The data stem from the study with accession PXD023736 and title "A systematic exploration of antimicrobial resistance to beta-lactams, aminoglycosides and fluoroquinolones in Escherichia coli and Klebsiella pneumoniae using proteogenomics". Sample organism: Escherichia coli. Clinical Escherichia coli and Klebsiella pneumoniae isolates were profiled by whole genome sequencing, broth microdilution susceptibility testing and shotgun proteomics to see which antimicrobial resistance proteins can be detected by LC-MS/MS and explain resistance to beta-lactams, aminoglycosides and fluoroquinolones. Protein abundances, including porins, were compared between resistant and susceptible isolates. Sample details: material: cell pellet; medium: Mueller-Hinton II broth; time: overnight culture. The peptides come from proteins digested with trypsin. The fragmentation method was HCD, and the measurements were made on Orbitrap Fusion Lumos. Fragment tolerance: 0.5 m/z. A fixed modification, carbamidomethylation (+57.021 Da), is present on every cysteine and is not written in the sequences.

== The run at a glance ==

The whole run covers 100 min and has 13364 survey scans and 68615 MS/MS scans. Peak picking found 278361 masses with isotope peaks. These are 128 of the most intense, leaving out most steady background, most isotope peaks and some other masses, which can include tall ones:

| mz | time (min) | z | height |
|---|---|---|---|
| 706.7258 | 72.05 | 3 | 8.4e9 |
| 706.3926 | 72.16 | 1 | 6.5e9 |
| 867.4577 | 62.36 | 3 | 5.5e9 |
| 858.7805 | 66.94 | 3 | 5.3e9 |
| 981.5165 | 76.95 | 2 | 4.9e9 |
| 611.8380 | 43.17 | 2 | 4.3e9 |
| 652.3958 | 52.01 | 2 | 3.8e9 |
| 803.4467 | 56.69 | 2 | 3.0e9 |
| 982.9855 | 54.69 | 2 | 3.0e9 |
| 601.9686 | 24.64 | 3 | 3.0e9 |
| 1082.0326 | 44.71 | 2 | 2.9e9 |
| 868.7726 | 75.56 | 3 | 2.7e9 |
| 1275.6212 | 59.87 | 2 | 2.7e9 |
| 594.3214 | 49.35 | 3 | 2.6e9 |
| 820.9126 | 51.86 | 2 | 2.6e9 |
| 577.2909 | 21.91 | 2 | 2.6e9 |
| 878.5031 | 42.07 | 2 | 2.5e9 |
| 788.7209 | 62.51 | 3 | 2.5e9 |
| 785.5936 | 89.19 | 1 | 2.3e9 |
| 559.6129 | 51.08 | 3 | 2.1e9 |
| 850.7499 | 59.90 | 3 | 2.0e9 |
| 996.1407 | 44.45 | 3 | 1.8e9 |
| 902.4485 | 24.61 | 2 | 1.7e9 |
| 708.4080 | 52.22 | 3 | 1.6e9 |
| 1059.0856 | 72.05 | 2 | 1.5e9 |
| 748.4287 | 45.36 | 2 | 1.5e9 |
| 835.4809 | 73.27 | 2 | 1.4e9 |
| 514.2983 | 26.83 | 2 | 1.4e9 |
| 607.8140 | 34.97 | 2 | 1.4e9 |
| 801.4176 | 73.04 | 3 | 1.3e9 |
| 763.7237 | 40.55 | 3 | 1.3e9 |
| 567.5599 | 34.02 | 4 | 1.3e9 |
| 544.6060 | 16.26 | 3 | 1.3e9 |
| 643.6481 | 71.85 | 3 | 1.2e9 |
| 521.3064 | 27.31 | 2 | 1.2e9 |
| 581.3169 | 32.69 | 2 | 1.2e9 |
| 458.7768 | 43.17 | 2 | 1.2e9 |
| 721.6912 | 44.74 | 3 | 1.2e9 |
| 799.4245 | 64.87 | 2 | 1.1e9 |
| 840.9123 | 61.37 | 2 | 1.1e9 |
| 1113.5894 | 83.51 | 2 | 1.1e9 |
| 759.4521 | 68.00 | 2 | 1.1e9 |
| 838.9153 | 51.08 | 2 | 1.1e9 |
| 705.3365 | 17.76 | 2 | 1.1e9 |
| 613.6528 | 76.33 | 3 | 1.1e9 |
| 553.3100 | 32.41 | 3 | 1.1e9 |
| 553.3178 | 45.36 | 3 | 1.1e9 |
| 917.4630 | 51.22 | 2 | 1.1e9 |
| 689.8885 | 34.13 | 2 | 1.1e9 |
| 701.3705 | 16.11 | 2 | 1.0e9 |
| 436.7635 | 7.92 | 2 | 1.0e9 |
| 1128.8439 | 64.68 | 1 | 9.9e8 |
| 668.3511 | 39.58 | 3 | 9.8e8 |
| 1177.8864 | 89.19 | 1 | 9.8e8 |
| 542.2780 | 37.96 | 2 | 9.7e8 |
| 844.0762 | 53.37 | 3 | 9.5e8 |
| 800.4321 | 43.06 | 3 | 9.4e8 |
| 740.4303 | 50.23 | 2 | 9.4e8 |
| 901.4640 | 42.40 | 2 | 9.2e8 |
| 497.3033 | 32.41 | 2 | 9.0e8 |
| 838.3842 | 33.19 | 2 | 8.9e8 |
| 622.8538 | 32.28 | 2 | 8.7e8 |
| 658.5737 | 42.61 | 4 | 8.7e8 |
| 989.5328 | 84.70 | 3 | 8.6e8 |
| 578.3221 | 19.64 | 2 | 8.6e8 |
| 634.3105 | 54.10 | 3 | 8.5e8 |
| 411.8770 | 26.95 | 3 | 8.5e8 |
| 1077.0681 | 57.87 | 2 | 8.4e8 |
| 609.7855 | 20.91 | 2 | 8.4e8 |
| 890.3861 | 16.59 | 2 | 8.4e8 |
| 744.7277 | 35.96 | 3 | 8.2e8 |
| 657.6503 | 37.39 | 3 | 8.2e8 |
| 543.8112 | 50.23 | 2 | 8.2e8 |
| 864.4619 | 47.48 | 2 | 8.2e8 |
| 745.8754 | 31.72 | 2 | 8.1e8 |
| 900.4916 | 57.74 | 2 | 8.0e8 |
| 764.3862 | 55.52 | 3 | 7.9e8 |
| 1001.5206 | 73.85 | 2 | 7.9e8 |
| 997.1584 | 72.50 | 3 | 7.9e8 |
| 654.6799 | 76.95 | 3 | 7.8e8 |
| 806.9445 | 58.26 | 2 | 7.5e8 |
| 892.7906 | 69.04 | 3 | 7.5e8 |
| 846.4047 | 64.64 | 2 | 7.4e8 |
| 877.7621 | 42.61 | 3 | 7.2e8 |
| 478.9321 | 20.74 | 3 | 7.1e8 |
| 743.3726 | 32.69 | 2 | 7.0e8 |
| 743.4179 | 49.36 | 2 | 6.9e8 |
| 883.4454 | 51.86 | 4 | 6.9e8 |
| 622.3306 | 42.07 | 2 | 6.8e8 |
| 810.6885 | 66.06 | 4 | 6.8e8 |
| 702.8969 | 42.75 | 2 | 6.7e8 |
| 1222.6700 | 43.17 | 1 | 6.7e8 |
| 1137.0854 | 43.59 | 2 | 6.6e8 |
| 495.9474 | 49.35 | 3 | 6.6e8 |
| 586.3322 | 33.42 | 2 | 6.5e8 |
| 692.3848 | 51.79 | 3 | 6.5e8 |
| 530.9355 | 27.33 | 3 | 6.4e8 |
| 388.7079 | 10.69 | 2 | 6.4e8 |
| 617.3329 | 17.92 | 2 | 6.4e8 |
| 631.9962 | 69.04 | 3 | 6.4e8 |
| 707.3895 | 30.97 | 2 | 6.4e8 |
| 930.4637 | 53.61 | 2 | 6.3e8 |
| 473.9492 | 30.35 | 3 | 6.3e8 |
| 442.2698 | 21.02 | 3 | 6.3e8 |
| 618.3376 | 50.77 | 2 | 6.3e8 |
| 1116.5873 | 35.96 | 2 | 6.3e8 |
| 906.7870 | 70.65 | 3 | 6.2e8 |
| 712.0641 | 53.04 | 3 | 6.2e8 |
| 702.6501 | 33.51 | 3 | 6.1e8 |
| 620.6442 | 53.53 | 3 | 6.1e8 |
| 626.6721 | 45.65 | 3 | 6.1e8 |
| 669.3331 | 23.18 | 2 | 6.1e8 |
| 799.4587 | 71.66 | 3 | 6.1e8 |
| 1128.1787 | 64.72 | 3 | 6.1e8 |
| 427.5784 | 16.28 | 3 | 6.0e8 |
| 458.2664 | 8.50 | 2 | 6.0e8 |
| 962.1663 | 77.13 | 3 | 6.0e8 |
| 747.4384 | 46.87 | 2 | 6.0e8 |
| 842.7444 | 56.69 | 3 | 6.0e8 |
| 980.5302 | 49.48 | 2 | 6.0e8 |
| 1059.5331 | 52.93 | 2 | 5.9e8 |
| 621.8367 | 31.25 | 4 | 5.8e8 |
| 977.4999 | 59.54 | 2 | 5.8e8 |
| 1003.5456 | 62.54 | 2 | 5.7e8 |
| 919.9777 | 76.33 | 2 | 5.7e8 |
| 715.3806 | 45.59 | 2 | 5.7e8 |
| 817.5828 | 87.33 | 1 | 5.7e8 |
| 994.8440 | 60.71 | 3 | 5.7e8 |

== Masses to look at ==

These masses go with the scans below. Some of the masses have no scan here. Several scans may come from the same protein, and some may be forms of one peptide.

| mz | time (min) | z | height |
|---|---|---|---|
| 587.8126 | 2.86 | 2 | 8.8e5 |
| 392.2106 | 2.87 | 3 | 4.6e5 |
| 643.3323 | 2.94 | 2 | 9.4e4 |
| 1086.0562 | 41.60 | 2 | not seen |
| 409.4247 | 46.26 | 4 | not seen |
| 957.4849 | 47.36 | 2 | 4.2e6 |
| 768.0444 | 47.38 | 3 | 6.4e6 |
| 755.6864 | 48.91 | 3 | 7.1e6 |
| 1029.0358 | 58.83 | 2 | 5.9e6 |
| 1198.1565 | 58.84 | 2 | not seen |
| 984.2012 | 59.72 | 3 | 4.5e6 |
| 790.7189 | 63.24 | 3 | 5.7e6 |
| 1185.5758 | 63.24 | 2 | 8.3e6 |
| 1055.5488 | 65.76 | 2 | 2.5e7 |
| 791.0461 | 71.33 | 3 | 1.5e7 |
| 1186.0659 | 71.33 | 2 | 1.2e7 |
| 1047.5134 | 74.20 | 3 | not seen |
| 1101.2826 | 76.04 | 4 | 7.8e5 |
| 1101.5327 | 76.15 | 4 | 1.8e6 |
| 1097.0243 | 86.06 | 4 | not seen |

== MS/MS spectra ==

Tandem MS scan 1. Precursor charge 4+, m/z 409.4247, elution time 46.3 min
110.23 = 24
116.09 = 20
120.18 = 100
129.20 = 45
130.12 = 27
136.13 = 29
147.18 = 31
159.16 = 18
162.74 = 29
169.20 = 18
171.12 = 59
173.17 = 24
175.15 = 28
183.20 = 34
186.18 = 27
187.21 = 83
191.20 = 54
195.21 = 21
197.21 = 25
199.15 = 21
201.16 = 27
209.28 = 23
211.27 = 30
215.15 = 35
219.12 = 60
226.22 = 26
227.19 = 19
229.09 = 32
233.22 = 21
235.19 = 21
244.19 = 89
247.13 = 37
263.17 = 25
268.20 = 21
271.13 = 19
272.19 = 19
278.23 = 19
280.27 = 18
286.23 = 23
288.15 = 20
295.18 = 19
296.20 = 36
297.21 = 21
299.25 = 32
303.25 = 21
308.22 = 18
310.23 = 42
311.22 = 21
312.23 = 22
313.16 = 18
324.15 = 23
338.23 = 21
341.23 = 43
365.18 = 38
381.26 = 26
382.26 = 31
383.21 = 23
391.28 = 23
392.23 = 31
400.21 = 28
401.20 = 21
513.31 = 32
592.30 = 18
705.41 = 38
Labelled peaks: none
Leading candidate: unidentified

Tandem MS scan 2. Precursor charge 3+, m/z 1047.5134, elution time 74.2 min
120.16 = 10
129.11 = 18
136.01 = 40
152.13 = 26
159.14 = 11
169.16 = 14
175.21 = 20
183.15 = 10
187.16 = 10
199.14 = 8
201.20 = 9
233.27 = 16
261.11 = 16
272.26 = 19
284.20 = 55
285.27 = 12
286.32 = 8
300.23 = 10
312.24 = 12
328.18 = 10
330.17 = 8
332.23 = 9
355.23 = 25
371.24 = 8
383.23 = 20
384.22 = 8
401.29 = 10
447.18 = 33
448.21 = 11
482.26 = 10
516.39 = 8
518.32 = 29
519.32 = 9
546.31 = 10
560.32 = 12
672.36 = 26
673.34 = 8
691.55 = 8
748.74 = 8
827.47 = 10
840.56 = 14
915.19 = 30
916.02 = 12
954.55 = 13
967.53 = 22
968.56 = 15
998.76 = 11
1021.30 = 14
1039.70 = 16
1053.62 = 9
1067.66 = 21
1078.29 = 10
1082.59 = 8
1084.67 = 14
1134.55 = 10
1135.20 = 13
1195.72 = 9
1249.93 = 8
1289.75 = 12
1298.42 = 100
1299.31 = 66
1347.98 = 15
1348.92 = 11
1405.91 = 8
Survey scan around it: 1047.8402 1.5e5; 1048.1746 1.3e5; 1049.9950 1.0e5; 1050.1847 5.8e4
Labelled peaks: 175.21 (y1); 560.32 (y5); 967.53 (y8); 691.55 (y12++); 915.19 (y15++); 1078.29 (y18++); 1134.55 (y19++); 1249.93 (y21++); 1298.42 (y22++); 1347.98 (y23++); 261.11 (b2); 332.23 (b3); 447.18 (b4); 546.31 (b5); 328.18 (y3-NH3); 672.36 (y6-NH3); 233.27 (a2); 518.32 (a5); 1021.30 (y17++ or b18-H2O++); 120.16 (imm F); 136.01 (imm Y); 448.21 (b4 M+1); 673.34 (y6-NH3 M+1); 968.56 (y8 M+1)
Leading candidate: YPADVPTEINPDRYQSLVDMFEQSVAR (confidence 0.90)

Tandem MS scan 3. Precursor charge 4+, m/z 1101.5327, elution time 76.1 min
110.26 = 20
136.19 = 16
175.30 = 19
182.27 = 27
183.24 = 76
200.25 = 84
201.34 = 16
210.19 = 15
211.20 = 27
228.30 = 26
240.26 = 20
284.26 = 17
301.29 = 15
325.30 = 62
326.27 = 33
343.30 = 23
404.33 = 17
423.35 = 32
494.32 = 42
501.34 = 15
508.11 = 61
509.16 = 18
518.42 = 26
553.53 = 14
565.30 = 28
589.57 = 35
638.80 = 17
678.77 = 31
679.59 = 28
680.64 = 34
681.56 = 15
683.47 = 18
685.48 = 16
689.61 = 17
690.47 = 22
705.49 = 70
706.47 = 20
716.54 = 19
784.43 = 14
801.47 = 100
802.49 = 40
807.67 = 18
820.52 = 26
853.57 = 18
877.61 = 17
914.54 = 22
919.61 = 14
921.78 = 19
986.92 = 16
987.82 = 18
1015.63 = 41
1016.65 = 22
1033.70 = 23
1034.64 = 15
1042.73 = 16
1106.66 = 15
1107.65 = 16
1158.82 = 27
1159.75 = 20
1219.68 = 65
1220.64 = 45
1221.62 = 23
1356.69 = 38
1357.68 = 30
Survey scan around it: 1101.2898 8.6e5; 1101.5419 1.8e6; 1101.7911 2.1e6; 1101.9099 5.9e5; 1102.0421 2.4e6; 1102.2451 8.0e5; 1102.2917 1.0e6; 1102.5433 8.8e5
Labelled peaks: 175.30 (y1); 404.33 (y3); 705.49 (y6); 820.52 (y7); 919.61 (y8); 1033.70 (y9); 1219.68 (y11); 1356.69 (y12); 807.67 (y14++); 921.78 (y16++); 1158.82 (y20++); 228.30 (b2); 343.30 (b3); 210.19 (b2-H2O); 211.20 (b2-NH3); 325.30 (b3-H2O); 494.32 (b5-NH3); 565.30 (b6-NH3); 877.61 (b9-H2O); 200.25 (a2); 1015.63 (b10-NH3 or y9-H2O); 110.26 (imm H); 136.19 (imm Y); 706.47 (y6 M+1); 1034.64 (y9 M+1); 1220.64 (y11 M+1); 1357.68 (y12 M+1)
Leading candidate: QVDPAALTVHYVTALGTDSFSQQMLDAWHGENVDTSLTQR selected as M+1 (confidence 0.75) / QVDPAALTVHYVTALGTDSFSQQMLDAWHGEN[+0.9840]VDTSLTQR (confidence 0.05)
A deamidated peptide is hard to tell from a heavier isotope of the unmodified one.

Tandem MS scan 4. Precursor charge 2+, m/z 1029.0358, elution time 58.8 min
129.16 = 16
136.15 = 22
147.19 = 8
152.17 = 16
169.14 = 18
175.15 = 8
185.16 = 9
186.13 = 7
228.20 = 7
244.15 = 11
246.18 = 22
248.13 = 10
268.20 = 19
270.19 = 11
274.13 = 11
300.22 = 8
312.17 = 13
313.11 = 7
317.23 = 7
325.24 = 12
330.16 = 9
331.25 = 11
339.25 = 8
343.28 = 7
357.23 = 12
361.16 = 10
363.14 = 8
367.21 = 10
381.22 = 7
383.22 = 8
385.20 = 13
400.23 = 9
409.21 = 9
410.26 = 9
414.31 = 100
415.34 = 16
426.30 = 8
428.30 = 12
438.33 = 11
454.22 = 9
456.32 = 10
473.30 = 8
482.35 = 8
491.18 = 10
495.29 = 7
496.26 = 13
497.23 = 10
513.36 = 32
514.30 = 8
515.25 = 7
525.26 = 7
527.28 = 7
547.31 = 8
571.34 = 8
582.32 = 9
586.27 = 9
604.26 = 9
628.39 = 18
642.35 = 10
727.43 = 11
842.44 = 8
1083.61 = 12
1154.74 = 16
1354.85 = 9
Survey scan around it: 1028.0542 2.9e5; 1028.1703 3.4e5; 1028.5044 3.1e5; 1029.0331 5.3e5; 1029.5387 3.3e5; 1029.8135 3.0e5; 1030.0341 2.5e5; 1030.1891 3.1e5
Labelled peaks: 147.19 (y1); 246.18 (y2); 317.23 (y3); 414.31 (y4); 513.36 (y5); 628.39 (y6); 727.43 (y7); 1083.61 (y11); 1154.74 (y12); 1354.85 (y14); 244.15 (b3); 331.25 (b4); 491.18 (b5); 604.26 (b6); 228.20 (y2-H2O); 300.22 (y3-NH3); 495.29 (y5-H2O); 496.26 (y5-NH3); 473.30 (b5-H2O); 586.27 (b6-H2O); 129.16 (b2 or y1-H2O); 415.34 (y4 M+1); 514.30 (y5 M+1)
Leading candidate: GADSCLVSIAGEGLVDVPAVK (confidence 0.99)

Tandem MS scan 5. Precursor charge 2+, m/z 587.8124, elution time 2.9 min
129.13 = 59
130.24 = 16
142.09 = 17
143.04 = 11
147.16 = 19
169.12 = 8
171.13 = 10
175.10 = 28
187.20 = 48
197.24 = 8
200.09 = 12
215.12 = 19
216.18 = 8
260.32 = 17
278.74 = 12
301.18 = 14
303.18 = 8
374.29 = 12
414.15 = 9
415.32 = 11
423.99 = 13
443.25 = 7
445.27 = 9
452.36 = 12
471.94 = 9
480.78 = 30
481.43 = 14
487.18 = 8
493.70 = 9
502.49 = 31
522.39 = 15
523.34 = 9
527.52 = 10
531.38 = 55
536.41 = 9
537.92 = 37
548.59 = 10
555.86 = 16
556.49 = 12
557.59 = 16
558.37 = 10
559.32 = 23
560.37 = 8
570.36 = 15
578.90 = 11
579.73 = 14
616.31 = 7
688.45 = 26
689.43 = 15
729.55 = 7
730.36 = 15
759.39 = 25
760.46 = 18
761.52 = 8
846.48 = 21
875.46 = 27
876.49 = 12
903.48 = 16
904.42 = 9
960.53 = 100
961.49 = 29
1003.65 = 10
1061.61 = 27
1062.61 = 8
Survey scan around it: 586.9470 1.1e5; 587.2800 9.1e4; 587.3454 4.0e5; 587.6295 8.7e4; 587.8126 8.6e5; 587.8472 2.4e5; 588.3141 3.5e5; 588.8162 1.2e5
Labelled peaks: 175.10 (y1); 303.18 (y2); 374.29 (y3); 445.27 (y4); 559.32 (y5); 688.45 (y6); 759.39 (y7); 846.48 (y8); 903.48 (y9); 452.36 (y9++); 960.53 (y10); 480.78 (y10++); 1061.61 (y11); 531.38 (y11++); 215.12 (b2); 487.18 (b6); 616.31 (b7); 730.36 (b8); 443.25 (y9-H2O++); 197.24 (b2-H2O); 187.20 (a2); 301.18 (a4); 578.90 (p-H2O++); 560.37 (y5 M+1); 904.42 (y9 M+1); 961.49 (y10 M+1); 1062.61 (y11 M+1)
Leading candidate: LTGGSAENAAKR (confidence 0.99)

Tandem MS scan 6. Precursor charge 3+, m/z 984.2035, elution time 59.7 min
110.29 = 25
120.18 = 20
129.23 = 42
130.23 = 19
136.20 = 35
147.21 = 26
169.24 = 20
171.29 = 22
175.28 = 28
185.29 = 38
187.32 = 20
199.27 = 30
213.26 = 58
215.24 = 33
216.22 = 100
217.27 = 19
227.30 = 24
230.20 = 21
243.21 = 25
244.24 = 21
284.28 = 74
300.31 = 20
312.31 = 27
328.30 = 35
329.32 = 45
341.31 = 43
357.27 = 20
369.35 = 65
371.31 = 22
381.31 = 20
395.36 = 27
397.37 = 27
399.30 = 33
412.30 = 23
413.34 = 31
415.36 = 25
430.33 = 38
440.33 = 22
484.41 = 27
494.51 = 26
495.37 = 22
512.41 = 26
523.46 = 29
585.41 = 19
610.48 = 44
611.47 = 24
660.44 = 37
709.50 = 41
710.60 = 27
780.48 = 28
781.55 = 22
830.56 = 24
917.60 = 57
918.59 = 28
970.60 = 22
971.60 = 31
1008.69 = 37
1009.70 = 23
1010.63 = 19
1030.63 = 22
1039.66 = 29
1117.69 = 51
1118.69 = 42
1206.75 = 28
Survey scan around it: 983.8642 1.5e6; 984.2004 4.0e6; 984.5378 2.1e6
Labelled peaks: 147.21 (y1); 523.46 (y4); 660.44 (y5); 830.56 (y7); 917.60 (y8); 1030.63 (y9); 1117.69 (y10); 216.22 (b2); 329.32 (b3); 430.33 (b4); 1039.66 (b10); 129.23 (y1-H2O); 312.31 (b3-NH3); 412.30 (b4-H2O); 413.34 (b4-NH3); 1008.69 (b20-H2O++); 110.29 (imm H); 136.20 (imm Y); 918.59 (y8 M+1); 1118.69 (y10 M+1)
Leading candidate: TNLTPDKLGVVALDPDALSISGLHNYVK (confidence 0.90)

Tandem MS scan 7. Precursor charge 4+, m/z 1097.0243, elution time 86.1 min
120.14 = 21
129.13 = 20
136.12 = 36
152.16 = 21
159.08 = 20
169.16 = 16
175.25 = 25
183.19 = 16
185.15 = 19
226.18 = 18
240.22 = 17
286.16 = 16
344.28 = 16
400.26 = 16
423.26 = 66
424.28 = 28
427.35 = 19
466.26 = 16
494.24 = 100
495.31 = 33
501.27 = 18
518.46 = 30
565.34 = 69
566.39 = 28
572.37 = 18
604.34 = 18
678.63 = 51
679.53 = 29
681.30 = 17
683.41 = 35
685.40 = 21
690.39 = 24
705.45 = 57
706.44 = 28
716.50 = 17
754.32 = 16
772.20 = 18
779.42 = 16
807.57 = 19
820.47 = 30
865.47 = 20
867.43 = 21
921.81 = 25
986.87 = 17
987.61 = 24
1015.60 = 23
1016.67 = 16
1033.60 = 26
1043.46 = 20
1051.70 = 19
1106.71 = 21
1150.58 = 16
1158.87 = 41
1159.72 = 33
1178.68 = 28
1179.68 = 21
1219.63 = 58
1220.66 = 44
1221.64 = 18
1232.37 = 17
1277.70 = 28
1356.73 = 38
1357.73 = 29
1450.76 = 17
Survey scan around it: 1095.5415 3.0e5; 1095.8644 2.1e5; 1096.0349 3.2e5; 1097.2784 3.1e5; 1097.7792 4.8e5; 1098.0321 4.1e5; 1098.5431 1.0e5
Labelled peaks: 175.25 (y1); 152.16 (y2++); 604.34 (y5); 705.45 (y6); 820.47 (y7); 1033.60 (y9); 1219.63 (y11); 1356.73 (y12); 807.57 (y14++); 921.81 (y16++); 1158.87 (y20++); 1232.37 (y21++); 423.26 (b4); 494.24 (b5); 565.34 (b6); 779.42 (b8); 1015.60 (b10); 1178.68 (b11); 1277.70 (b12); 183.19 (a2); 466.26 (a5); 120.14 (imm F); 136.12 (imm Y); 159.08 (imm W); 495.31 (b5 M+1); 566.39 (b6 M+1); 706.44 (y6 M+1); 1016.67 (b10 M+1); 1179.68 (b11 M+1); 1220.66 (y11 M+1); 1357.73 (y12 M+1)
Leading candidate: [-17.0265]-QVDPAALTVHYVTALGTDSFSQQMLDAWHGENVDTSLTQR (confidence 0.99)

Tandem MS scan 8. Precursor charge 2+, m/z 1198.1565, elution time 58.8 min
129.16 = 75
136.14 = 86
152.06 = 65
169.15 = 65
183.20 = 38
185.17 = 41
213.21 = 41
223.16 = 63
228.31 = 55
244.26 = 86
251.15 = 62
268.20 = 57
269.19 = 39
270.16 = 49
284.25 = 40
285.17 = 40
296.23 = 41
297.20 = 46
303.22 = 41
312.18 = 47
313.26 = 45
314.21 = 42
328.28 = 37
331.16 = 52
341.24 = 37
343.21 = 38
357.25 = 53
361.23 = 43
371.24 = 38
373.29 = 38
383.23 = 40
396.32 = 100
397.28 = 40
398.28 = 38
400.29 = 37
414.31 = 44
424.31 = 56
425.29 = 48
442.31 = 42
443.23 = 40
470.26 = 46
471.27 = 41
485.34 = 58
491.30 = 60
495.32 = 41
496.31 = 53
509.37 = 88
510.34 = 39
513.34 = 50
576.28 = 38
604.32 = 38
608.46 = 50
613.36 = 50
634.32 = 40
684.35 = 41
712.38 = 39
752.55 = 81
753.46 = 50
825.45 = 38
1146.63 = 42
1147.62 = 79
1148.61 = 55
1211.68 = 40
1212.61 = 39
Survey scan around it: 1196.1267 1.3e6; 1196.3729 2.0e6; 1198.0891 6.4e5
Compared with scan 4, this peptide measures about 338.24 Da heavier. The peaks in common include scan 4's b4, b5 and b6. Shifted by that mass: scan 4's y1 to 485.34 (y4 here), y4 to 752.55 (y7 here).
Labelled peaks: 244.26 (y2); 357.25 (y3); 485.34 (y4); 752.55 (y7); 129.16 (b2); 331.16 (b4); 491.30 (b5); 604.32 (b6); 753.46 (y7 M+1)
Leading candidate: GADSCLVSIAGEGLVDVPAVKLPK (confidence 0.90)

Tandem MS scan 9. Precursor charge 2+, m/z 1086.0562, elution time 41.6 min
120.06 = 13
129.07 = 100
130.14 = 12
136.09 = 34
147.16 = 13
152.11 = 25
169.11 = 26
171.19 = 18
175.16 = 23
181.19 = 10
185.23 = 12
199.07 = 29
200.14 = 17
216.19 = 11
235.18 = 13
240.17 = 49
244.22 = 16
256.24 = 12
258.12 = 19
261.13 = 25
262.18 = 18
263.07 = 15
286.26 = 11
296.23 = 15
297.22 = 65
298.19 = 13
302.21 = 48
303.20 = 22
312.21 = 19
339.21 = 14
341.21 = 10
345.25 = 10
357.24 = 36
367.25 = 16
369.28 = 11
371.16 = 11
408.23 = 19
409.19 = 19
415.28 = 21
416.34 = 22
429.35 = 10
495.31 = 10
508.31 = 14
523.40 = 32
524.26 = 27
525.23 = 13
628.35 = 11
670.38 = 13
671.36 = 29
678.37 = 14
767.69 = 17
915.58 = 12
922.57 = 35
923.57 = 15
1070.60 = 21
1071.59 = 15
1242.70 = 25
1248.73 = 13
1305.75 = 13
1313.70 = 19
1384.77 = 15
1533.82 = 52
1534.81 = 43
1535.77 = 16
Labelled peaks: 175.16 (y1); 345.25 (y3); 678.37 (y6); 1070.60 (y10); 1242.70 (y12); 1313.70 (y13); 1384.77 (y14); 258.12 (b2); 357.24 (b3); 256.24 (y2-H2O); 240.17 (b2-H2O); 339.21 (b3-H2O); 1533.82 (b16-NH3); 120.06 (imm F); 136.09 (imm Y); 1071.59 (y10 M+1); 1534.81 (b16-NH3 M+1)
Leading candidate: EKVIDTTAAGDSFSAGYLAVR (confidence 0.90)

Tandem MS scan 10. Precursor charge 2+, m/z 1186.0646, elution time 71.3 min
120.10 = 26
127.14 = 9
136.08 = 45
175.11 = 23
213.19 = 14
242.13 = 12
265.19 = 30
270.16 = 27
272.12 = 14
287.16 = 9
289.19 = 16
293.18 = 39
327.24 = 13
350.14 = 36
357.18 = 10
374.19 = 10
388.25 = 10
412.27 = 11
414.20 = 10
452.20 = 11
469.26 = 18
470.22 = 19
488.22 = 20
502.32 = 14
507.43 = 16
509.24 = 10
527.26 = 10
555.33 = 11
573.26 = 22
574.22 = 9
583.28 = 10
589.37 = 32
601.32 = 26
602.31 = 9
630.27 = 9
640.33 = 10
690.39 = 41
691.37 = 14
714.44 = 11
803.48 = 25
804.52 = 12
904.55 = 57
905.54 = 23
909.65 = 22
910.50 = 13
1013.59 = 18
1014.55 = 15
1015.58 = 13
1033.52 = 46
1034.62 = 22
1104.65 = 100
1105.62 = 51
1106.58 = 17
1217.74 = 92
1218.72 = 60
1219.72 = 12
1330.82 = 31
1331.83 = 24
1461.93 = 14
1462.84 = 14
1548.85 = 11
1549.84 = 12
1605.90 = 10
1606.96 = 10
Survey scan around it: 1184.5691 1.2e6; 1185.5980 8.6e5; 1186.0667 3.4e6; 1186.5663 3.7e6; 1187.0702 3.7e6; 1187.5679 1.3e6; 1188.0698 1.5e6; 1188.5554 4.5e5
Labelled peaks: 175.11 (y1); 289.19 (y2); 388.25 (y3); 502.32 (y4); 589.37 (y5); 690.39 (y6); 803.48 (y7); 904.55 (y8); 1033.52 (y9); 1104.65 (y10); 1217.74 (y11); 1330.82 (y12); 1461.93 (y13); 1548.85 (y14); 1605.90 (y15); 909.65 (y17++); 293.18 (b2); 350.14 (b3); 272.12 (y2-NH3); 265.19 (a2); 469.26 (a4); 120.10 (imm F); 691.37 (y6 M+1); 804.52 (y7 M+1); 905.54 (y8 M+1); 1034.62 (y9 M+1); 1105.62 (y10 M+1); 1218.72 (y11 M+1); 1331.83 (y12 M+1); 1462.84 (y13 M+1); 1549.84 (y14 M+1); 1606.96 (y15 M+1)
Leading candidate: YEGFGPN[+0.9840]GSMIIAETLTSNVNR (confidence 0.90)

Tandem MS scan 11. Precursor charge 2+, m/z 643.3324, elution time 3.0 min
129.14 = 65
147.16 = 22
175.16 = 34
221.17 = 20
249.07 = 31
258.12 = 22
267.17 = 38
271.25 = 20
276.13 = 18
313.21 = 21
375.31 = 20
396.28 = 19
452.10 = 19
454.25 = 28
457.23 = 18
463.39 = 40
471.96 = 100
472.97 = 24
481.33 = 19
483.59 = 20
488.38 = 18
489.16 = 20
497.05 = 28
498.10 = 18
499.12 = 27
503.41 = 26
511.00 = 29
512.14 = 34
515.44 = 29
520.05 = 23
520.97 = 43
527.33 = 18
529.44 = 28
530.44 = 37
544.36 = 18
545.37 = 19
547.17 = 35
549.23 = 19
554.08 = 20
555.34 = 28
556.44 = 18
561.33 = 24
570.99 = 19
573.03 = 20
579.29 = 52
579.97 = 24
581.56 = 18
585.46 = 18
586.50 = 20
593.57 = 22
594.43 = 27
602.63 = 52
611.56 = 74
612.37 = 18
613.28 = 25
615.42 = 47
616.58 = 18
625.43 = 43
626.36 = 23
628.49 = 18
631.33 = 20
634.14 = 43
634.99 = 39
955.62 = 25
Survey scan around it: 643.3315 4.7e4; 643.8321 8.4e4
Labelled peaks: 147.16 (y1); 276.13 (y2); 375.31 (y3); 503.41 (y4); 631.33 (y5); 579.29 (y9++); 267.17 (b2); 527.33 (b4); 129.14 (y1-H2O); 258.12 (y2-H2O); 249.07 (b2-H2O); 396.28 (b3-H2O); 634.14 (p-H2O++)
Leading candidate: EHM[+15.9949]LQQKVEK (confidence 0.95)

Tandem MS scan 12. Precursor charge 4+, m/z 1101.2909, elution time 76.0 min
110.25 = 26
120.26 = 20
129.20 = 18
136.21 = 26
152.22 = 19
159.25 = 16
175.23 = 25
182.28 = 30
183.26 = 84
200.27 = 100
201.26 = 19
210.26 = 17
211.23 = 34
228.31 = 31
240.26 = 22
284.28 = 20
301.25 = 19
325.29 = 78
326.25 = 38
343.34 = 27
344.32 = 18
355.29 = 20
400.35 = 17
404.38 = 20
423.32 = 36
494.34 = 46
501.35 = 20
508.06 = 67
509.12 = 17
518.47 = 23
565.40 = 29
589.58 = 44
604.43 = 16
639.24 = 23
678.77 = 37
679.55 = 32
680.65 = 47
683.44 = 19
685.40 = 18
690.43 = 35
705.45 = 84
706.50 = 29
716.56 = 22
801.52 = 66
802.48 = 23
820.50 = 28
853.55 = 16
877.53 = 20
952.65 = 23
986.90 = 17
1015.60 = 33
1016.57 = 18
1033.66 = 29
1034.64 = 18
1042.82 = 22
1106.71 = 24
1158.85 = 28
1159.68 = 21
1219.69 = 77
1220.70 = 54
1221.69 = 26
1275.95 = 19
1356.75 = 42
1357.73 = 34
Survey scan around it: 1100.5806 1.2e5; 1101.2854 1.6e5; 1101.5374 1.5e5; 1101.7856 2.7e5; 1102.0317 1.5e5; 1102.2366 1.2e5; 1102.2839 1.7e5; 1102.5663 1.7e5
Compared with scan 7, the neutral mass is about 17.07 Da heavier. The peaks in common include scan 7's y2++, y5, y6, y7, y9, y11, y12 and y20++.
Labelled peaks: 175.23 (y1); 152.22 (y2++); 404.38 (y3); 604.43 (y5); 705.45 (y6); 820.50 (y7); 1033.66 (y9); 1219.69 (y11); 1356.75 (y12); 1158.85 (y20++); 1275.95 (y22++); 228.31 (b2); 343.34 (b3); 210.26 (b2-H2O); 211.23 (b2-NH3); 494.34 (b5-NH3); 565.40 (b6-NH3); 877.53 (b9-H2O); 200.27 (a2); 1015.60 (b10-NH3 or y9-H2O); 110.25 (imm H); 120.26 (imm F); 136.21 (imm Y); 159.25 (imm W); 706.50 (y6 M+1); 1034.64 (y9 M+1); 1220.70 (y11 M+1); 1357.73 (y12 M+1)
Leading candidate: QVDPAALTVHYVTALGTDSFSQQMLDAWHGENVDTSLTQR (confidence 0.90)

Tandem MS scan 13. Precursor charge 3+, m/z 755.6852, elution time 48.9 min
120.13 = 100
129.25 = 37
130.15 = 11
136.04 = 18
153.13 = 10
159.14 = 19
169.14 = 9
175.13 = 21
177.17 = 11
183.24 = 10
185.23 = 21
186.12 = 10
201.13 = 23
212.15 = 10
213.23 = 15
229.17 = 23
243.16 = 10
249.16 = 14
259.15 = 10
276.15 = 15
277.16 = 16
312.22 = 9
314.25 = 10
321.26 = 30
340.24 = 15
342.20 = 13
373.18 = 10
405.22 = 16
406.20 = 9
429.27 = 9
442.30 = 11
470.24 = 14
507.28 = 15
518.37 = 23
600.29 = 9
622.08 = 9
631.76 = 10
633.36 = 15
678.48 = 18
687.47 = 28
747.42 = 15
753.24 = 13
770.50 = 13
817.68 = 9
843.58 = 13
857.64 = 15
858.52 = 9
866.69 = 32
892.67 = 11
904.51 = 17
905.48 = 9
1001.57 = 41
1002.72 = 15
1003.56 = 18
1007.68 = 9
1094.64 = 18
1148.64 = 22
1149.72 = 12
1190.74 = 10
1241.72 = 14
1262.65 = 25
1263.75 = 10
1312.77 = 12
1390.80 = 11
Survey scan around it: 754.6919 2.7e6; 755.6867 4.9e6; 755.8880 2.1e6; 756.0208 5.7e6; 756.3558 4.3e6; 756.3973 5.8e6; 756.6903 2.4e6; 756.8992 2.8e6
Labelled peaks: 175.13 (y1); 518.37 (y4); 633.36 (y5); 770.50 (y6); 1001.57 (y9); 1148.64 (y10); 1262.65 (y11); 631.76 (y11++); 1390.80 (y12); 866.69 (y15++); 129.25 (b2); 276.15 (b3); 1003.56 (b9); 405.22 (b4 or y3); 857.64 (y15-H2O++ or y7); 120.13 (imm F); 1002.72 (y9 M+1); 1149.72 (y10 M+1); 1263.75 (y11 M+1)
Leading candidate: AGFEEPMLQNFGSSHDIMVR (confidence 0.99)

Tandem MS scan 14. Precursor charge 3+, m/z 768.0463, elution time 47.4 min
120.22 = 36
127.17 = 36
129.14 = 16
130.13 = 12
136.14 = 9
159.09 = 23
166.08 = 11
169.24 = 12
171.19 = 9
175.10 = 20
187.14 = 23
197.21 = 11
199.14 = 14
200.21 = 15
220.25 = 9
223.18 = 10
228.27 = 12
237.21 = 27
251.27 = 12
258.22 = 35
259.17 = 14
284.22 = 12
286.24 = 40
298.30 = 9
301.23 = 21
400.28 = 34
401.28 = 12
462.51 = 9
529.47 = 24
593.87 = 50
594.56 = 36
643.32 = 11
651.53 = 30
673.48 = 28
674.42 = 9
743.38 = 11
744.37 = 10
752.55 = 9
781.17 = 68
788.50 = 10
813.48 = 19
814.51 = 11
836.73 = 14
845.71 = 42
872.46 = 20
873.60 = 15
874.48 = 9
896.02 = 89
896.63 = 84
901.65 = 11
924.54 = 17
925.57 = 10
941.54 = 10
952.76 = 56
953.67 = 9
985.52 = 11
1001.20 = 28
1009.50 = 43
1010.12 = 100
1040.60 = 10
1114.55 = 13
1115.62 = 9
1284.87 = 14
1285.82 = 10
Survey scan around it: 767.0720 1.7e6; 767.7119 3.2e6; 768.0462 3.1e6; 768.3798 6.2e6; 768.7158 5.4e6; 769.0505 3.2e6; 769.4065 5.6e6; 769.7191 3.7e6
Labelled peaks: none
Leading candidate: no reliable match

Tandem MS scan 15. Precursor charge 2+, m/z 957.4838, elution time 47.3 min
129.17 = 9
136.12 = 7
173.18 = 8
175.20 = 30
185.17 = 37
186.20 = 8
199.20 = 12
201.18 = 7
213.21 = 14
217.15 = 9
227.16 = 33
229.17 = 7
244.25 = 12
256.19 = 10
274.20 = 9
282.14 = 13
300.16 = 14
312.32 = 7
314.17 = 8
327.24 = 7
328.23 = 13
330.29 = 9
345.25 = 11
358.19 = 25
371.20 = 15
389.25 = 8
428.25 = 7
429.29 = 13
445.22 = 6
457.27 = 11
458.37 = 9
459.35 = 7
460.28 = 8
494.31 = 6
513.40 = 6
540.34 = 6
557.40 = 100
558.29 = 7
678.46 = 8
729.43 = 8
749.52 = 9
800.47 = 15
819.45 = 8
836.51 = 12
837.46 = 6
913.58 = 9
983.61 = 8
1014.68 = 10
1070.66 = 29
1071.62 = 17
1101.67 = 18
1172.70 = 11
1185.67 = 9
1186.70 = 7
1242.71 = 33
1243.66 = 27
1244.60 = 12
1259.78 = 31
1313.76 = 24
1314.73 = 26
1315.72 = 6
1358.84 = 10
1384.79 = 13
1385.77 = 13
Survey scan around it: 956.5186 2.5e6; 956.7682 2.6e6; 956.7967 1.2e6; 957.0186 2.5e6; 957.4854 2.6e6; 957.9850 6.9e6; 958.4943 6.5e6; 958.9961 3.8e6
Compared with scan 9, the neutral mass is about 257.14 Da lighter. Recurring here: that scan's y1, y3, y6, y10, y12, y13 and y14.
Labelled peaks: 175.20 (y1); 274.20 (y2); 345.25 (y3); 458.37 (y4); 678.46 (y6); 749.52 (y7); 836.51 (y8); 983.61 (y9); 1070.66 (y10); 1185.67 (y11); 1242.71 (y12); 1313.76 (y13); 1384.79 (y14); 213.21 (b2); 328.23 (b3); 429.29 (b4); 729.43 (b8); 256.19 (y2-H2O); 327.24 (y3-H2O); 819.45 (y8-NH3); 513.40 (b5-NH3); 913.58 (b10-H2O); 185.17 (a2); 300.16 (a3); 136.12 (imm Y); 837.46 (y8 M+1); 1071.62 (y10 M+1); 1186.70 (y11 M+1); 1243.66 (y12 M+1); 1385.77 (y14 M+1)
Leading candidate: VIDTTAAGDSFSAGYLAVR (confidence 0.99)

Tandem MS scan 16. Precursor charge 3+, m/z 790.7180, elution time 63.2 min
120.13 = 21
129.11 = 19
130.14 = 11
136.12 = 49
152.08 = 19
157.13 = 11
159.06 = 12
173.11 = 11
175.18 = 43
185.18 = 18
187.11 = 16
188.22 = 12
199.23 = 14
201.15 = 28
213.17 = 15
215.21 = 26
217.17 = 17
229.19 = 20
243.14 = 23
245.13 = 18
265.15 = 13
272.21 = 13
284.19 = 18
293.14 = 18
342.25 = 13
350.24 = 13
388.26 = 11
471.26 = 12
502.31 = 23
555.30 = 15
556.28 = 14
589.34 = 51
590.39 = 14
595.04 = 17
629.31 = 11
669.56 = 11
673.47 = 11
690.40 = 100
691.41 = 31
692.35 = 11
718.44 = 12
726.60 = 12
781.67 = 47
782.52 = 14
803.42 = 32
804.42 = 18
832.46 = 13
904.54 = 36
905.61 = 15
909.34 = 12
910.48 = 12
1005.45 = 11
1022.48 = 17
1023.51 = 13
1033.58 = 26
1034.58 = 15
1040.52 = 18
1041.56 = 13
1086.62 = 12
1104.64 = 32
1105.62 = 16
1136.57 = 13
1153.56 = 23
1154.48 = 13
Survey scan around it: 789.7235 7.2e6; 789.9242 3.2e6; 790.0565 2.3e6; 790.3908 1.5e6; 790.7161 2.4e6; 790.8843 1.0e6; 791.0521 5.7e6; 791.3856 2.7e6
Against scan 10, this peptide measures about 0.98 Da lighter. The peaks in common include that scan's y1, y3, y4, y5, y6, y8, y9 and y10.
Labelled peaks: 175.18 (y1); 388.26 (y3); 502.31 (y4); 589.34 (y5); 690.40 (y6); 904.54 (y8); 1033.58 (y9); 1104.64 (y10); 293.14 (b2); 350.24 (b3); 1040.52 (b10); 1153.56 (b11); 669.56 (b13++); 157.13 (y1-H2O); 272.21 (y2-NH3); 1086.62 (y10-H2O); 1022.48 (b10-H2O); 265.15 (a2); 803.42 (y7 or y15++); 909.34 (b9 or y17++); 120.13 (imm F); 136.12 (imm Y); 590.39 (y5 M+1); 691.41 (y6 M+1); 905.61 (y8 M+1); 1023.51 (b10-H2O M+1); 1034.58 (y9 M+1); 1105.62 (y10 M+1); 1154.48 (b11 M+1)
Leading candidate: YEGFGPNGSMIIAETLTSNVNR (confidence 0.99)

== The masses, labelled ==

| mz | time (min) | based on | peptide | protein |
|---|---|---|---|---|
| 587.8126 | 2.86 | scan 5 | LTGGSAENAAKR | a variant or close relative of kdgK |
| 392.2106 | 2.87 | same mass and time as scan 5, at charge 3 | LTGGSAENAAKR | a variant or close relative of kdgK |
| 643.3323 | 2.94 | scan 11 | EHM[+15.9949]LQQKVEK | secF |
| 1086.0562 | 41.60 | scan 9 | EKVIDTTAAGDSFSAGYLAVR | kdgK |
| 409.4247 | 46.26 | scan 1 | no label | - |
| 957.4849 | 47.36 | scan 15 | VIDTTAAGDSFSAGYLAVR | kdgK |
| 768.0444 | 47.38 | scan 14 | no label | - |
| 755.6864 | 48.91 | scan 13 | AGFEEPMLQNFGSSHDIMVR | secF |
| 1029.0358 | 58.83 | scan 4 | GADSCLVSIAGEGLVDVPAVK | kdgK |
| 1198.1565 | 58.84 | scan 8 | GADSCLVSIAGEGLVDVPAVKLPK | kdgK |
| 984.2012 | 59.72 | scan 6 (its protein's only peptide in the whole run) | TNLTPDKLGVVALDPDALSISGLHNYVK | lptG (rests on one peptide) |
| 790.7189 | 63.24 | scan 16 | YEGFGPNGSMIIAETLTSNVNR | yeeN |
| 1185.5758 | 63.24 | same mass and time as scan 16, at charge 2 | YEGFGPNGSMIIAETLTSNVNR | yeeN |
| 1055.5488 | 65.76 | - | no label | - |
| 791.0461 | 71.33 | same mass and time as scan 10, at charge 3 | YEGFGPN[+0.9840]GSMIIAETLTSNVNR | yeeN |
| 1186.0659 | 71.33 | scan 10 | YEGFGPN[+0.9840]GSMIIAETLTSNVNR | yeeN |
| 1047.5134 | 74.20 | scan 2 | YPADVPTEINPDRYQSLVDMFEQSVAR | fadD |
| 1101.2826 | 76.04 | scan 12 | QVDPAALTVHYVTALGTDSFSQQMLDAWHGENVDTSLTQR | kdgK |
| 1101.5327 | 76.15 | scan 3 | QVDPAALTVHYVTALGTDSFSQQMLDAWHGENVDTSLTQR selected as M+1 (uncertain) | kdgK, if the peptide is right |
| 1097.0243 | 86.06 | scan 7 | [-17.0265]-QVDPAALTVHYVTALGTDSFSQQMLDAWHGENVDTSLTQR | kdgK |

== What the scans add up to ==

- Scans 4, 5, 7, 8, 9, 12 and 15: 6 peptides of 2-dehydro-3-deoxygluconokinase (kdgK, P37647) or of its close relatives. Scan 3 may belong here too.
- Scans 11 and 13: 2 peptides of Protein translocase subunit SecF (secF, P0AG95). These scans cover residues 78-97 and 304-313 of its 323 residues.